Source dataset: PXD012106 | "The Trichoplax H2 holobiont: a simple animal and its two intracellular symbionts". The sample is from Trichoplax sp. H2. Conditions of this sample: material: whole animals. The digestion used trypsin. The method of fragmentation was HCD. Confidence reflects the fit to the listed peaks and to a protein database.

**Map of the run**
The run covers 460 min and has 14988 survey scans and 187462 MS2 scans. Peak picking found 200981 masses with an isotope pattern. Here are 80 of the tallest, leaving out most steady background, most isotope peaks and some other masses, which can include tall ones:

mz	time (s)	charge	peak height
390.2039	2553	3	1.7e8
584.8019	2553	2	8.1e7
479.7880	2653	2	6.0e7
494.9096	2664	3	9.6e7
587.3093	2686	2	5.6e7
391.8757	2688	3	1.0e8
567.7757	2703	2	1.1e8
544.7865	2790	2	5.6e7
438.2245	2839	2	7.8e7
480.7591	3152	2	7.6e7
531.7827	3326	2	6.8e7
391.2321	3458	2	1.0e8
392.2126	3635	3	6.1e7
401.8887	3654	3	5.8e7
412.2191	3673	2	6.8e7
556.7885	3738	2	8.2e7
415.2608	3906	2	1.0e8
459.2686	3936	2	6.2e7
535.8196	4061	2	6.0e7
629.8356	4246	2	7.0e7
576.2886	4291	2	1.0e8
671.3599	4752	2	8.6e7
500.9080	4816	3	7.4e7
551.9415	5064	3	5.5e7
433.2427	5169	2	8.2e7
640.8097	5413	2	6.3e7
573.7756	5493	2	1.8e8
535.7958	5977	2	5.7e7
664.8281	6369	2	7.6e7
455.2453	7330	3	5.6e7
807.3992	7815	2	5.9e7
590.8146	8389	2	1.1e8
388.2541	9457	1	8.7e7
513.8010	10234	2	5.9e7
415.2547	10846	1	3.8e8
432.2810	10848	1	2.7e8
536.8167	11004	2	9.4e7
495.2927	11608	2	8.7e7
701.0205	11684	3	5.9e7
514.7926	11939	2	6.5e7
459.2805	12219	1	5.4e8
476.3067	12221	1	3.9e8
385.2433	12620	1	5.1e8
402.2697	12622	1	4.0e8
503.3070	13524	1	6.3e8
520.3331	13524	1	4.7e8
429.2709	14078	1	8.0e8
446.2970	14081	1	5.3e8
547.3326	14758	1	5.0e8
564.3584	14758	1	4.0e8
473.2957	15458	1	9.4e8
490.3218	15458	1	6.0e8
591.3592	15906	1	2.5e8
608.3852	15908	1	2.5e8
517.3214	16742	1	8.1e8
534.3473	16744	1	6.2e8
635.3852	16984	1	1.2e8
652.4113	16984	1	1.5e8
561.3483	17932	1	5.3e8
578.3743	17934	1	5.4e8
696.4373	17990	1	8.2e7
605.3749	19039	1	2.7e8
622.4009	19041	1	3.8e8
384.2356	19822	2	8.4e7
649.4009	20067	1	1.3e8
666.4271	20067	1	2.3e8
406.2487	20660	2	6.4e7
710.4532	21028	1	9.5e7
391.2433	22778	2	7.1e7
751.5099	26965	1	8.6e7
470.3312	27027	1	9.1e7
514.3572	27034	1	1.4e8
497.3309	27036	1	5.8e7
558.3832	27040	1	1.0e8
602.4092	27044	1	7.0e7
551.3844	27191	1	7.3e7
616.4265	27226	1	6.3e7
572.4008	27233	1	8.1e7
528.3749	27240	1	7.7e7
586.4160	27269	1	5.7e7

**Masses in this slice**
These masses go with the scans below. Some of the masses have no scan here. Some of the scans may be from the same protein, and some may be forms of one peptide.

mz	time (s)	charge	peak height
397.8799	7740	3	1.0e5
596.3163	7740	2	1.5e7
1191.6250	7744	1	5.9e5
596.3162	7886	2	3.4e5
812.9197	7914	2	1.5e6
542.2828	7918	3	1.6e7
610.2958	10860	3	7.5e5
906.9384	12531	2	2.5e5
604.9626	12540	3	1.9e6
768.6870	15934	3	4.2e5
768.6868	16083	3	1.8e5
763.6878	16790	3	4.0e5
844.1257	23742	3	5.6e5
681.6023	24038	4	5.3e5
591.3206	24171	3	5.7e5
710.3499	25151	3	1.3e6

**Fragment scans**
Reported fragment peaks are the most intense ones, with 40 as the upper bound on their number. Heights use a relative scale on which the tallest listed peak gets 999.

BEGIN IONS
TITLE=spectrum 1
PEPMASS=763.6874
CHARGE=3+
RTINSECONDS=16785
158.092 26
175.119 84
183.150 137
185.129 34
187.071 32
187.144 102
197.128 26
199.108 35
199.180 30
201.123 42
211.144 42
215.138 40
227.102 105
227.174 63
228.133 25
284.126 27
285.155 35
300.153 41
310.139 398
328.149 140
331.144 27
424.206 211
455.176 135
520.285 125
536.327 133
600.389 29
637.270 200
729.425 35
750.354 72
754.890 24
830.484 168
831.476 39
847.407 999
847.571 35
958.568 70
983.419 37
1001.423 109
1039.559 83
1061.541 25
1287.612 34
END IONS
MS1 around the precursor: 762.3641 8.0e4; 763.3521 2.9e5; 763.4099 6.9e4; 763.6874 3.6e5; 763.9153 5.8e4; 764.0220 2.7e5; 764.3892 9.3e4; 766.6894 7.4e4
Explained peaks:
175.119: y1 +R
637.270: y5
750.354: y6 +L
847.407: y7 +P
424.206: y7^2+
1061.541: y9 +TI
1001.423: b8
158.092: y1-17
983.419: b8-18
183.150: internal-LP-28
187.144: internal-TI-28
197.128: internal-TI-18
199.108: internal-PE-28
201.123: internal-LS
211.144: internal-LP
215.138: internal-TI
227.102: internal-PE
310.139: internal-PET-18
328.149: internal-PET
331.144: internal-C[Carbamidomethyl]GL
Rank 1: MTQFYC[Carbamidomethyl]GLPETIPLSTC[Carbamidomethyl]NR isolated at M+1
Match probability: 90%
Next best: nothing close

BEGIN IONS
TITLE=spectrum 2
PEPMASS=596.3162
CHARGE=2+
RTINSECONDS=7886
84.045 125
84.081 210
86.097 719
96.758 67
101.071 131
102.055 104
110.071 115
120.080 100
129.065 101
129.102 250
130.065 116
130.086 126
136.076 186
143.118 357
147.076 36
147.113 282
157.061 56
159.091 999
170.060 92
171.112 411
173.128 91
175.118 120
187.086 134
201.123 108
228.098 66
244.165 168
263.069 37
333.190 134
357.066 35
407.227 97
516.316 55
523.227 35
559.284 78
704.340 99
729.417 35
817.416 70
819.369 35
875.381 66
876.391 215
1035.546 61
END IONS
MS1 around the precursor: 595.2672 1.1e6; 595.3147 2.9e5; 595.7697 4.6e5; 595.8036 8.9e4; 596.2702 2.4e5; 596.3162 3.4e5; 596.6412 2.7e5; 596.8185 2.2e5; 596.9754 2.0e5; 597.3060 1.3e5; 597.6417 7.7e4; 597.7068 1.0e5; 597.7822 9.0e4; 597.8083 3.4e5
Explained peaks:
147.113: y1 +K
244.165: y2 +P
407.227: y3 +Y
171.112: b2 +VA
129.102: y1-18
130.086: y1-17
143.118: a2
84.081: immonium K-17
86.097: immonium L/I
136.076: immonium Y
Rank 1: VAADDTVLYPK
Match probability: 90%
Next best: nothing close

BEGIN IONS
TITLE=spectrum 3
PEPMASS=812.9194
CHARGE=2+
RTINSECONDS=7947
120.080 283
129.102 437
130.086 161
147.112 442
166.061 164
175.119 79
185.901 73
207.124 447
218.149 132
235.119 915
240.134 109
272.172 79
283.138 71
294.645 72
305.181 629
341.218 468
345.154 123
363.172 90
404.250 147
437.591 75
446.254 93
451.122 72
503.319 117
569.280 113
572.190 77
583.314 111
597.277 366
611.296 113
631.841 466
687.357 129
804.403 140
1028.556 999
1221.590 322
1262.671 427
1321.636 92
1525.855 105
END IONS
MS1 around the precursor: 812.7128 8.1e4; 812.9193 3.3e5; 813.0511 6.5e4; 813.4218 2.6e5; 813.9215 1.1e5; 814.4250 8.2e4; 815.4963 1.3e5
Explained peaks:
147.112: y1 +K
218.149: y2 +A
305.181: y3 +S
404.250: y4 +V
503.319: y5 +V
1028.556: y10
583.314: y11^2+ +H
1262.671: y12 +P
631.841: y12^2+
597.277: b5
1221.590: b11
611.296: b11^2+
129.102: y1-18
130.086: y1-17
687.357: y13-17^2+
345.154: b3-18
569.280: a5
804.403: precursor-17^2+
207.124: internal-PH-28
235.119: internal-PH
120.080: immonium F
Rank 1: FSQPHPDDVVVVSAK
Match probability: 99%
Next best: nothing close

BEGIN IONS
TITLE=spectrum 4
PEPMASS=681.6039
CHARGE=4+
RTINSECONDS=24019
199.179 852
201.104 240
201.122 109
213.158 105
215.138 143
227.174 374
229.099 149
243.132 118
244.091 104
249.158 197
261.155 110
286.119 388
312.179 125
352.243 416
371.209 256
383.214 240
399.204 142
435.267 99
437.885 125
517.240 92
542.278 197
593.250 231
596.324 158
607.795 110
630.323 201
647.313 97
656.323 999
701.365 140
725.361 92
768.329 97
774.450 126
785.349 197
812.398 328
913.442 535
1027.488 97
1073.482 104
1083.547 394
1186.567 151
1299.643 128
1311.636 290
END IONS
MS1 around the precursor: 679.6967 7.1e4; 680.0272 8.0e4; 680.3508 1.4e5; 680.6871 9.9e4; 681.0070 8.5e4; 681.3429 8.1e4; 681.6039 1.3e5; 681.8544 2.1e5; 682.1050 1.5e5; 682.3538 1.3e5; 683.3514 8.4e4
Explained peaks:
312.179: y2 +HR
383.214: y3 +A
596.324: y5 +NV
725.361: y6 +E
812.398: y7 +S
913.442: y8 +T
1083.547: y10 +GI
542.278: y10^2+
607.795: y11^2+ +M
1311.636: y12 +P
656.323: y12^2+
437.885: y12^3+
227.174: b2 +LL
1186.567: b10
1299.643: b11 +L
647.313: y12-18^2+
199.179: a2
201.104: internal-PM-28
215.138: internal-IT
229.099: internal-PM
243.132: internal-LE
244.091: internal-EN
286.119: internal-PMG
399.204: internal-IPMG
517.240: internal-KDC[Carbamidomethyl]L
Rank 1: LLENELAKDC[Carbamidomethyl]LIPMGITSENVAHR
Match probability: 99%
Next best: nothing close

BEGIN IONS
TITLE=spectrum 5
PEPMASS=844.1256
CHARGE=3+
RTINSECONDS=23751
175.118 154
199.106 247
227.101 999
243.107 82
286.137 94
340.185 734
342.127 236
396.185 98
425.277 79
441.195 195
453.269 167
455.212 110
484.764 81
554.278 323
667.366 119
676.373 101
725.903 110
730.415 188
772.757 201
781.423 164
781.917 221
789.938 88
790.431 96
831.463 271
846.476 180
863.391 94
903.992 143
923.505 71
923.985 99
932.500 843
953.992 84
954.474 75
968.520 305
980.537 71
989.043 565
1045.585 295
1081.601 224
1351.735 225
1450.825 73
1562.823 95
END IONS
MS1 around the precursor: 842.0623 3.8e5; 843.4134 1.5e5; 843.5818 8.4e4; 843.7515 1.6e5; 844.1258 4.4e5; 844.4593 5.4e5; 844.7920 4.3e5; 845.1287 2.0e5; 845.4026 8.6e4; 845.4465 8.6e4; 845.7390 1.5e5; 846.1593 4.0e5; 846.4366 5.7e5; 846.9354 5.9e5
Explained peaks:
175.118: y1 +R
730.415: y8
831.463: y9 +T
968.520: y10 +H
484.764: y10^2+
1081.601: y11 +L
1351.735: y14 +GNV
676.373: y14^2+
725.903: y15^2+ +V
789.938: y16^2+ +Q
846.476: y17^2+ +I
903.992: y18^2+ +D
932.500: y19^2+ +G
989.043: y20^2+ +I
1045.585: y21^2+ +I
772.757: y23^3+ +PE
441.195: b4
554.278: b5 +I
667.366: b6 +I
1562.823: b15
781.423: y16-17^2+
923.505: y19-18^2+
923.985: y19-17^2+
980.537: y20-17^2+
199.106: internal-PE-28
227.101: internal-PE
286.137: internal-IGD
340.185: internal-PEI
342.127: internal-DPE
453.269: internal-PEII
455.212: internal-DPEI
Rank 1: VDPEIIGDIQVGNVLHTGSGAVLAR
Match probability: 99%
Next best: nothing close

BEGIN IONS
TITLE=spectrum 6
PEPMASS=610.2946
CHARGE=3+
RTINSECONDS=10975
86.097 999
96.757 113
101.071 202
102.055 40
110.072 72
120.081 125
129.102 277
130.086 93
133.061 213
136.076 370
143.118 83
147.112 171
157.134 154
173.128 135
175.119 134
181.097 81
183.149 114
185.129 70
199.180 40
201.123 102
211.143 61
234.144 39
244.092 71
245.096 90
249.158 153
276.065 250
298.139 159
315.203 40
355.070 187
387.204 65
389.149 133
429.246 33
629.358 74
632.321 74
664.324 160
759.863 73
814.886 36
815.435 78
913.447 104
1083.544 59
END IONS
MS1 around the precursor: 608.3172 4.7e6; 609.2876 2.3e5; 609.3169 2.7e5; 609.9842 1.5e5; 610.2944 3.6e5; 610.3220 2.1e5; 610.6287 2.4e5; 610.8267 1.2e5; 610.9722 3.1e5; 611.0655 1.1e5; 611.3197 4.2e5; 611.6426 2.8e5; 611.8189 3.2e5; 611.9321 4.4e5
Explained peaks:
175.119: y1 +R
913.447: y8
1083.544: y10 +GI
664.324: y12^2+ +PM[Oxidation]
276.065: b2 +DC[Carbamidomethyl]
389.149: b3 +L
632.321: y12-64^2+
387.204: internal-C[Carbamidomethyl]LI
86.097: immonium L/I
102.055: immonium E
110.072: immonium H
Rank 1: DC[Carbamidomethyl]LIPM[Oxidation]GITSENVAHR
Match probability: 90%
Next best: nothing close
Probable second peptide in the scan: YLQWSINPAK, 2+, precursor 610.32. Ions: y1 147.112, y3 315.203, y4 429.246, y6 629.358, y7 815.435

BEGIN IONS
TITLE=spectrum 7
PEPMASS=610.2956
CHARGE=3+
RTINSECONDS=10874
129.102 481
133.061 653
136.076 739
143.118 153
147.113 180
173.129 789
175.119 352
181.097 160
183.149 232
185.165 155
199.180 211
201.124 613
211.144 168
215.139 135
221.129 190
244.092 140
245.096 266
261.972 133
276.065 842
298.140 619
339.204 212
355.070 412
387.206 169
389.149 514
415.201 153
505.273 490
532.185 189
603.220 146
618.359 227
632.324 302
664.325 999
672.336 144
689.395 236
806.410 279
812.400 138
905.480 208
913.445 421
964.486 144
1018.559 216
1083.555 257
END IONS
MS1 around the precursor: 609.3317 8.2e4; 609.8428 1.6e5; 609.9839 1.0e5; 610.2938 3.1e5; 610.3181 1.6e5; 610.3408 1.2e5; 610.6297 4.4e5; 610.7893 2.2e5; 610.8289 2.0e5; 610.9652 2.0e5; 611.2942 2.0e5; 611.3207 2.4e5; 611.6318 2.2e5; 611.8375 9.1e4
Same precursor as scan 6, but 2 min earlier. The peaks in common include that scan's b2, b3, y1, y8, y10 and y12^2+.
Explained peaks:
175.119: y1 +R
812.400: y7
913.445: y8 +T
1083.555: y10 +GI
664.325: y12^2+ +PM[Oxidation]
276.065: b2 +DC[Carbamidomethyl]
389.149: b3 +L
632.324: y12-64^2+
387.206: internal-C[Carbamidomethyl]LI
415.201: internal-IPM[Oxidation]G
Rank 1: DC[Carbamidomethyl]LIPM[Oxidation]GITSENVAHR
Match probability: 90%
Next best: nothing close

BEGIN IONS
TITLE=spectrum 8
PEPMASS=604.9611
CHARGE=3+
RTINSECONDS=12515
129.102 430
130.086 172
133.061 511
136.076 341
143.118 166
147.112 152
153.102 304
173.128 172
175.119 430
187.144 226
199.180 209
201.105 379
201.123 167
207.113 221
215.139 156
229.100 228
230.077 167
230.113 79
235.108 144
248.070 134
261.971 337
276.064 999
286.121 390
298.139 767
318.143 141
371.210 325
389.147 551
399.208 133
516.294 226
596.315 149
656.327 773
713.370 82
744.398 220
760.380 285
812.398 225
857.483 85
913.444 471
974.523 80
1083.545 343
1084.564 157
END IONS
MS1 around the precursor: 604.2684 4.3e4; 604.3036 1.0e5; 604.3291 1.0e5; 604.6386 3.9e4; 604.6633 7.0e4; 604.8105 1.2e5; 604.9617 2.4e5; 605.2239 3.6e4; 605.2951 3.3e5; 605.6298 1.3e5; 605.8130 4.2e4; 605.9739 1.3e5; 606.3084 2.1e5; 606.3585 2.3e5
Against scan 6, this peptide measures about 16.00 Da lighter. Recurring here: that scan's b2, b3, y1, y8 and y10. Shifted by that mass, divided by the ion's charge: scan 6's y12^2+ to 656.327.
Explained peaks:
175.119: y1 +R
596.315: y5
812.398: y7 +SE
913.444: y8 +T
1083.545: y10 +GI
656.327: y12^2+ +PM
276.064: b2 +DC[Carbamidomethyl]
389.147: b3 +L
248.070: a2
286.121: internal-PMG
399.208: internal-IPMG
Rank 1: DC[Carbamidomethyl]LIPMGITSENVAHR
Match probability: 99%
Next best: nothing close

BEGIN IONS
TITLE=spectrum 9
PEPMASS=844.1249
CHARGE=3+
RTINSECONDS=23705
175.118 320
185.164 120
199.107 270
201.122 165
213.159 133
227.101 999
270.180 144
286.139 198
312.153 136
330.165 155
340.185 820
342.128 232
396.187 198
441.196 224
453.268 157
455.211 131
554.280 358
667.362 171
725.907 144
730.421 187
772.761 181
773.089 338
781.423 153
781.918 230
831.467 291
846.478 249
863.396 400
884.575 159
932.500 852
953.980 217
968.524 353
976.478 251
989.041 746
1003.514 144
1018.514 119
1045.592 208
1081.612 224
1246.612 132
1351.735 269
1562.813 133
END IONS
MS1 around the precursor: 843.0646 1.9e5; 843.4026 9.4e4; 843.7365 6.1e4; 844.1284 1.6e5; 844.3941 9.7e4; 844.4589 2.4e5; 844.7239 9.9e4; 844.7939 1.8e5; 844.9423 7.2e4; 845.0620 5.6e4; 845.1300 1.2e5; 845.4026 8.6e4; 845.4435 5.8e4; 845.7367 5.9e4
Same precursor as scan 5. Shared peaks include that scan's y11, y14, y15^2+, y17^2+, y19^2+, y20^2+, y21^2+ and y23^3+.
Explained peaks:
175.118: y1 +R
730.421: y8
831.467: y9 +T
968.524: y10 +H
1081.612: y11 +L
1351.735: y14 +GNV
725.907: y15^2+ +V
846.478: y17^2+ +IQ
932.500: y19^2+ +GD
989.041: y20^2+ +I
1045.592: y21^2+ +I
772.761: y23^3+ +PE
312.153: b3 +VDP
441.196: b4 +E
554.280: b5 +I
667.362: b6 +I
781.423: y16-17^2+
185.164: internal-VL-28
199.107: internal-PE-28
213.159: internal-VL
227.101: internal-PE
286.139: internal-IGD
340.185: internal-PEI
342.128: internal-DPE
453.268: internal-PEII
455.211: internal-DPEI
773.089: y23^3+ isotope
781.918: y16-17^2+ isotope
Rank 1: VDPEIIGDIQVGNVLHTGSGAVLAR
Match probability: 99%
Next best: nothing close

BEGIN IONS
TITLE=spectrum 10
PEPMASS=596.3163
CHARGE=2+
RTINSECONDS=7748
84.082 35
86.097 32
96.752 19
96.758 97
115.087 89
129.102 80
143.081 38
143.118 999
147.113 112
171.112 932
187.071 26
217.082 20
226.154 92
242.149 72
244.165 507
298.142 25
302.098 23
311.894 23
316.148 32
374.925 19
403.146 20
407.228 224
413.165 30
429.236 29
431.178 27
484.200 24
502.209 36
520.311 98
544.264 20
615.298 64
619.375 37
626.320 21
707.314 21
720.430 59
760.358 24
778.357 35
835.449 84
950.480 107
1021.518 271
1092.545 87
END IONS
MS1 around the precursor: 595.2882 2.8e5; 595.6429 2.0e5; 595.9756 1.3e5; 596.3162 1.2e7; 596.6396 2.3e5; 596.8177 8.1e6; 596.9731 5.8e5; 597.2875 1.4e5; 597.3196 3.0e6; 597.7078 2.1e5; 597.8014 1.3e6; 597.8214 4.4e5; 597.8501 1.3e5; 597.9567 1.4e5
Same precursor as scan 2, but 2 min earlier. Recurring here: scan 2's b2, y1, y2 and y3.
Explained peaks:
147.113: y1 +K
244.165: y2 +P
407.228: y3 +Y
520.311: y4 +L
619.375: y5 +V
720.430: y6 +T
835.449: y7 +D
950.480: y8 +D
1021.518: y9 +A
1092.545: y10 +A
171.112: b2 +VA
242.149: b3 +A
129.102: y1-18
226.154: y2-18
143.118: a2
115.087: internal-AA-28
143.081: internal-AA
187.071: internal-AD
217.082: internal-DT
302.098: internal-ADD
316.148: internal-DTV
403.146: internal-ADDT
429.236: internal-DTVL
431.178: internal-DDTV
84.082: immonium K-17
86.097: immonium L/I
Rank 1: VAADDTVLYPK
Match probability: 99%
Next best: nothing close

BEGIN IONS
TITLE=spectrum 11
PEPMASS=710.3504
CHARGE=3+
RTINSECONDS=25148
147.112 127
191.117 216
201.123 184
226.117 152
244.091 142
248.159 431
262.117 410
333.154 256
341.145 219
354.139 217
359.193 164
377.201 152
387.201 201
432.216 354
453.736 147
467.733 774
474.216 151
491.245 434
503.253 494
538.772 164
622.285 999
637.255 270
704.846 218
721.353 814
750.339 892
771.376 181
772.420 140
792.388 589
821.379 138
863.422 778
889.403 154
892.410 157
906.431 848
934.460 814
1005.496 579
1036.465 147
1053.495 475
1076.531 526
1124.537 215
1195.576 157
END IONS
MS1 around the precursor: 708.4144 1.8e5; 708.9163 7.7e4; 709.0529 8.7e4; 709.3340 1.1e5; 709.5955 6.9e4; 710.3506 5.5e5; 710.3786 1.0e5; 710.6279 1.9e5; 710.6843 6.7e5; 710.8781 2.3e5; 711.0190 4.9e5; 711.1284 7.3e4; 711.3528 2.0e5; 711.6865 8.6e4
Explained peaks:
147.112: y1 +K
248.159: y2 +T
377.201: y3 +E
491.245: y4 +N
622.285: y5 +M
721.353: y6 +V
792.388: y7 +A
906.431: y8 +N
1053.495: y9 +F
1124.537: y10 +A
1195.576: y11 +A
354.139: b3 +DTH
637.255: b6 +PAD
750.339: b7 +L
863.422: b8 +L
432.216: b8^2+
934.460: b9 +A
467.733: b9^2+
1005.496: b10 +A
503.253: b10^2+
1076.531: b11 +A
538.772: b11^2+
704.846: b14^2+ +FNA
359.193: y3-18
474.216: y4-17
889.403: y8-17
1036.465: y9-17
244.091: internal-NE
262.117: internal-FN
333.154: internal-AFN
Rank 1: DTHPADLLAAAFNAVMNETK
Match probability: 99%
Next best: nothing close

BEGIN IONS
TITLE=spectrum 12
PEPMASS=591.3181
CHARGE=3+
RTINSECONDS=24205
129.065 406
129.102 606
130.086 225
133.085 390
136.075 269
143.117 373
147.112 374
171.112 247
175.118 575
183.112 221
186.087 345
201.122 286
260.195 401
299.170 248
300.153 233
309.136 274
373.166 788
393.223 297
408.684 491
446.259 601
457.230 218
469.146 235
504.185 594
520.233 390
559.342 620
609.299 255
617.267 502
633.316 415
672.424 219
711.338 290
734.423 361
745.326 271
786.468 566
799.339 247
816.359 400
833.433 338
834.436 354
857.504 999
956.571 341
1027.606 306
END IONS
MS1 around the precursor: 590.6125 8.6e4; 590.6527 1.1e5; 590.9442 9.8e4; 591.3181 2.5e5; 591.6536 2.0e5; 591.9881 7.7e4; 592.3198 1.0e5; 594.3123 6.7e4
Explained peaks:
147.112: y1 +K
260.195: y2 +I
446.259: y4 +GE
559.342: y5 +I
672.424: y6 +I
786.468: y7 +N
857.504: y8 +A
956.571: y9 +V
1027.606: y10 +A
504.185: b5
617.267: b6 +L
745.326: b7 +Q
816.359: b8 +A
129.102: y1-18
130.086: y1-17
799.339: b8-17
143.117: internal-GL-28
171.112: internal-GL
186.087: internal-AN
299.170: internal-GLQ
300.153: internal-IGE
Rank 1: QC[Carbamidomethyl]ASGLQAVANIIGEIK
Match probability: 99%
Next best: nothing close

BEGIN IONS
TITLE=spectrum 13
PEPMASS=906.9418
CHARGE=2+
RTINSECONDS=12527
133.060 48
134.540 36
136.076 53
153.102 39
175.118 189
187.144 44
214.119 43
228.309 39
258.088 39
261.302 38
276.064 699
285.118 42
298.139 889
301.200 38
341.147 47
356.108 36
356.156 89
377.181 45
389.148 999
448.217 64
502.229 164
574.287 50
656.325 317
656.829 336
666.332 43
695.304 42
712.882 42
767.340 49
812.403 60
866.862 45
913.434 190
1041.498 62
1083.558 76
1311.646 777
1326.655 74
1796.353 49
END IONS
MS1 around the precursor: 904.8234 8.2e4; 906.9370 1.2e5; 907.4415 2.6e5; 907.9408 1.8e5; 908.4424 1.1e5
Same neutral mass as scan 8, at another charge and at about the same time. Shared peaks include that scan's b2, b3, y1, y7, y8, y10 and y12^2+.
Explained peaks:
175.118: y1 +R
812.403: y7
913.434: y8 +T
1083.558: y10 +GI
1311.646: y12 +PM
656.325: y12^2+
712.882: y13^2+ +I
276.064: b2 +DC[Carbamidomethyl]
389.148: b3 +L
502.229: b4 +I
448.217: y8-18^2+
214.119: internal-NV
656.829: y12^2+ isotope
Rank 1: DC[Carbamidomethyl]LIPMGITSENVAHR
Match probability: 90%
Next best: nothing close

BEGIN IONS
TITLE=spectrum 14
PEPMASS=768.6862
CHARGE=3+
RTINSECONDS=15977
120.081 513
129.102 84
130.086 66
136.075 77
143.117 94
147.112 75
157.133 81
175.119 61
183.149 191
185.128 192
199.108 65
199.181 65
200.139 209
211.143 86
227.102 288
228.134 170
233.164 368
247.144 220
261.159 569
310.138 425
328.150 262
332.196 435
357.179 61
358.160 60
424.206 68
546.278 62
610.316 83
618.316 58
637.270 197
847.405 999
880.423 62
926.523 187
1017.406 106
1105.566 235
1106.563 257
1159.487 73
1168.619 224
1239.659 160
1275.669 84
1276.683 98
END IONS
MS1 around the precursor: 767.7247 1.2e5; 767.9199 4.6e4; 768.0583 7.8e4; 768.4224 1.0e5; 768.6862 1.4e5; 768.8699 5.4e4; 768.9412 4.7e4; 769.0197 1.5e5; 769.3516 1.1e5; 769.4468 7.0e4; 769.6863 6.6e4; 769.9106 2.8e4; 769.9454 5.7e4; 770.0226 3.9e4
Explained peaks:
175.119: y1 +R
637.270: y5
847.405: y7 +PL
424.206: y7^2+
1017.406: b8
310.138: internal-PET-18
328.150: internal-PET
120.081: immonium F
136.075: immonium Y
Rank 1: M[Oxidation]TQFYC[Carbamidomethyl]GLPETIPLSTC[Carbamidomethyl]NR
Match probability: 60%
Next best: other (40%)

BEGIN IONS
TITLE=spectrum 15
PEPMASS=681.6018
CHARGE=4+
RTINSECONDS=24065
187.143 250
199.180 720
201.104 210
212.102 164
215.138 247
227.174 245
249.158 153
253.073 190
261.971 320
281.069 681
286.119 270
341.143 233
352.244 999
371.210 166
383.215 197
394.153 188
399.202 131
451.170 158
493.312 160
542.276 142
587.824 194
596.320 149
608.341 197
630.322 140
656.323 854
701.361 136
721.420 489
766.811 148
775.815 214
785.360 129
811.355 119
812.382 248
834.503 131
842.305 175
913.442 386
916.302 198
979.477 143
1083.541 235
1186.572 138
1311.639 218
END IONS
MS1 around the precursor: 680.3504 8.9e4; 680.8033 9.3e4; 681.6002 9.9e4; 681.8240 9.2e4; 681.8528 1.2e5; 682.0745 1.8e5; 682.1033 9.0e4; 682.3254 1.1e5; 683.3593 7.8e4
Same precursor as scan 4. The peaks in common include scan 4's b10, y3, y5, y8, y10, y10^2+, y12 and y12^2+.
Explained peaks:
383.215: y3 +AHR
596.320: y5 +NV
913.442: y8 +TSE
1083.541: y10 +GI
542.276: y10^2+
1311.639: y12 +PM
656.323: y12^2+
227.174: b2 +LL
1186.572: b10
199.180: a2
286.119: internal-PMG
399.202: internal-IPMG
Rank 1: LLENELAKDC[Carbamidomethyl]LIPMGITSENVAHR
Match probability: 90%
Next best: nothing close

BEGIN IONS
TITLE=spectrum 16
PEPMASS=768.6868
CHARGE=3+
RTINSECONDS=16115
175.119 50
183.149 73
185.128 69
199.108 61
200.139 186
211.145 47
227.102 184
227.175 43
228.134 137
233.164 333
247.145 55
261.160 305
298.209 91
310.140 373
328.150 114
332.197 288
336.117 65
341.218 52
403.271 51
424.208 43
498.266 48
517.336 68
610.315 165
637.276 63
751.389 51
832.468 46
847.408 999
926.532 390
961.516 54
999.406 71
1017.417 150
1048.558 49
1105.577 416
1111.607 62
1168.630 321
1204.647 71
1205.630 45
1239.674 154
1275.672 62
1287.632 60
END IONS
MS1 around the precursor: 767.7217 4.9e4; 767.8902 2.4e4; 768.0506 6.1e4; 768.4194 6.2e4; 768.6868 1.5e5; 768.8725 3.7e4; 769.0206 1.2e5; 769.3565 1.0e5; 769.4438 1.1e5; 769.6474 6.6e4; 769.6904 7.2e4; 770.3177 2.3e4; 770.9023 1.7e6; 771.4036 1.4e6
Explained peaks:
175.119: y1 +R
637.276: y5
847.408: y7 +PL
424.208: y7^2+
1287.632: y11
1017.417: b8
999.406: b8-18
310.140: internal-PET-18
328.150: internal-PET
Rank 1: M[Oxidation]TQFYC[Carbamidomethyl]GLPETIPLSTC[Carbamidomethyl]NR
Match probability: 60%
Next best: other (40%)

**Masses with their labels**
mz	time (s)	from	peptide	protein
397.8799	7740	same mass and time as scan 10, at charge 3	VAADDTVLYPK	Uncharacterized protein (B3RT97)
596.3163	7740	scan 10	VAADDTVLYPK	Uncharacterized protein (B3RT97)
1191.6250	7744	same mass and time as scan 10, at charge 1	VAADDTVLYPK	Uncharacterized protein (B3RT97)
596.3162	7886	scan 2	VAADDTVLYPK	Uncharacterized protein (B3RT97)
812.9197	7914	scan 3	FSQPHPDDVVVVSAK	Uncharacterized protein (B3RT97)
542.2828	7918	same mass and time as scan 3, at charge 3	FSQPHPDDVVVVSAK	Uncharacterized protein (B3RT97)
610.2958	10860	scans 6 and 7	DC[Carbamidomethyl]LIPM[Oxidation]GITSENVAHR	Uncharacterized protein (B3RT97)
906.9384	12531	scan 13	DC[Carbamidomethyl]LIPMGITSENVAHR	Uncharacterized protein (B3RT97)
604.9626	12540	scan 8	DC[Carbamidomethyl]LIPMGITSENVAHR	Uncharacterized protein (B3RT97)
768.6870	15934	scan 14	M[Oxidation]TQFYC[Carbamidomethyl]GLPETIPLSTC[Carbamidomethyl]NR (uncertain)	Uncharacterized protein (B3RT97), if the peptide is right
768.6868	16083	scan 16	M[Oxidation]TQFYC[Carbamidomethyl]GLPETIPLSTC[Carbamidomethyl]NR (uncertain)	Uncharacterized protein (B3RT97), if the peptide is right
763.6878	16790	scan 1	MTQFYC[Carbamidomethyl]GLPETIPLSTC[Carbamidomethyl]NR isolated at M+1	Uncharacterized protein (B3RT97)
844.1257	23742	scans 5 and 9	VDPEIIGDIQVGNVLHTGSGAVLAR	Uncharacterized protein (B3RT97)
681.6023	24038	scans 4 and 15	LLENELAKDC[Carbamidomethyl]LIPMGITSENVAHR	Uncharacterized protein (B3RT97)
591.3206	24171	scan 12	QC[Carbamidomethyl]ASGLQAVANIIGEIK	Uncharacterized protein (B3RT97)
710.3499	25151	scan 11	DTHPADLLAAAFNAVMNETK	Uncharacterized protein (B3RT97)

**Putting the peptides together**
- Scans 1, 2, 3, 4, 5, 6, 7, 8, 9, 10, 11, 12, 13 and 15: 8 peptides of Uncharacterized protein (TRIADDRAFT_37427, B3RT97, Trichoplax adhaerens). These scans cover residues 33-47, 61-141 and 161-195 of its 433 residues. Scans 14 and 16 may belong here too.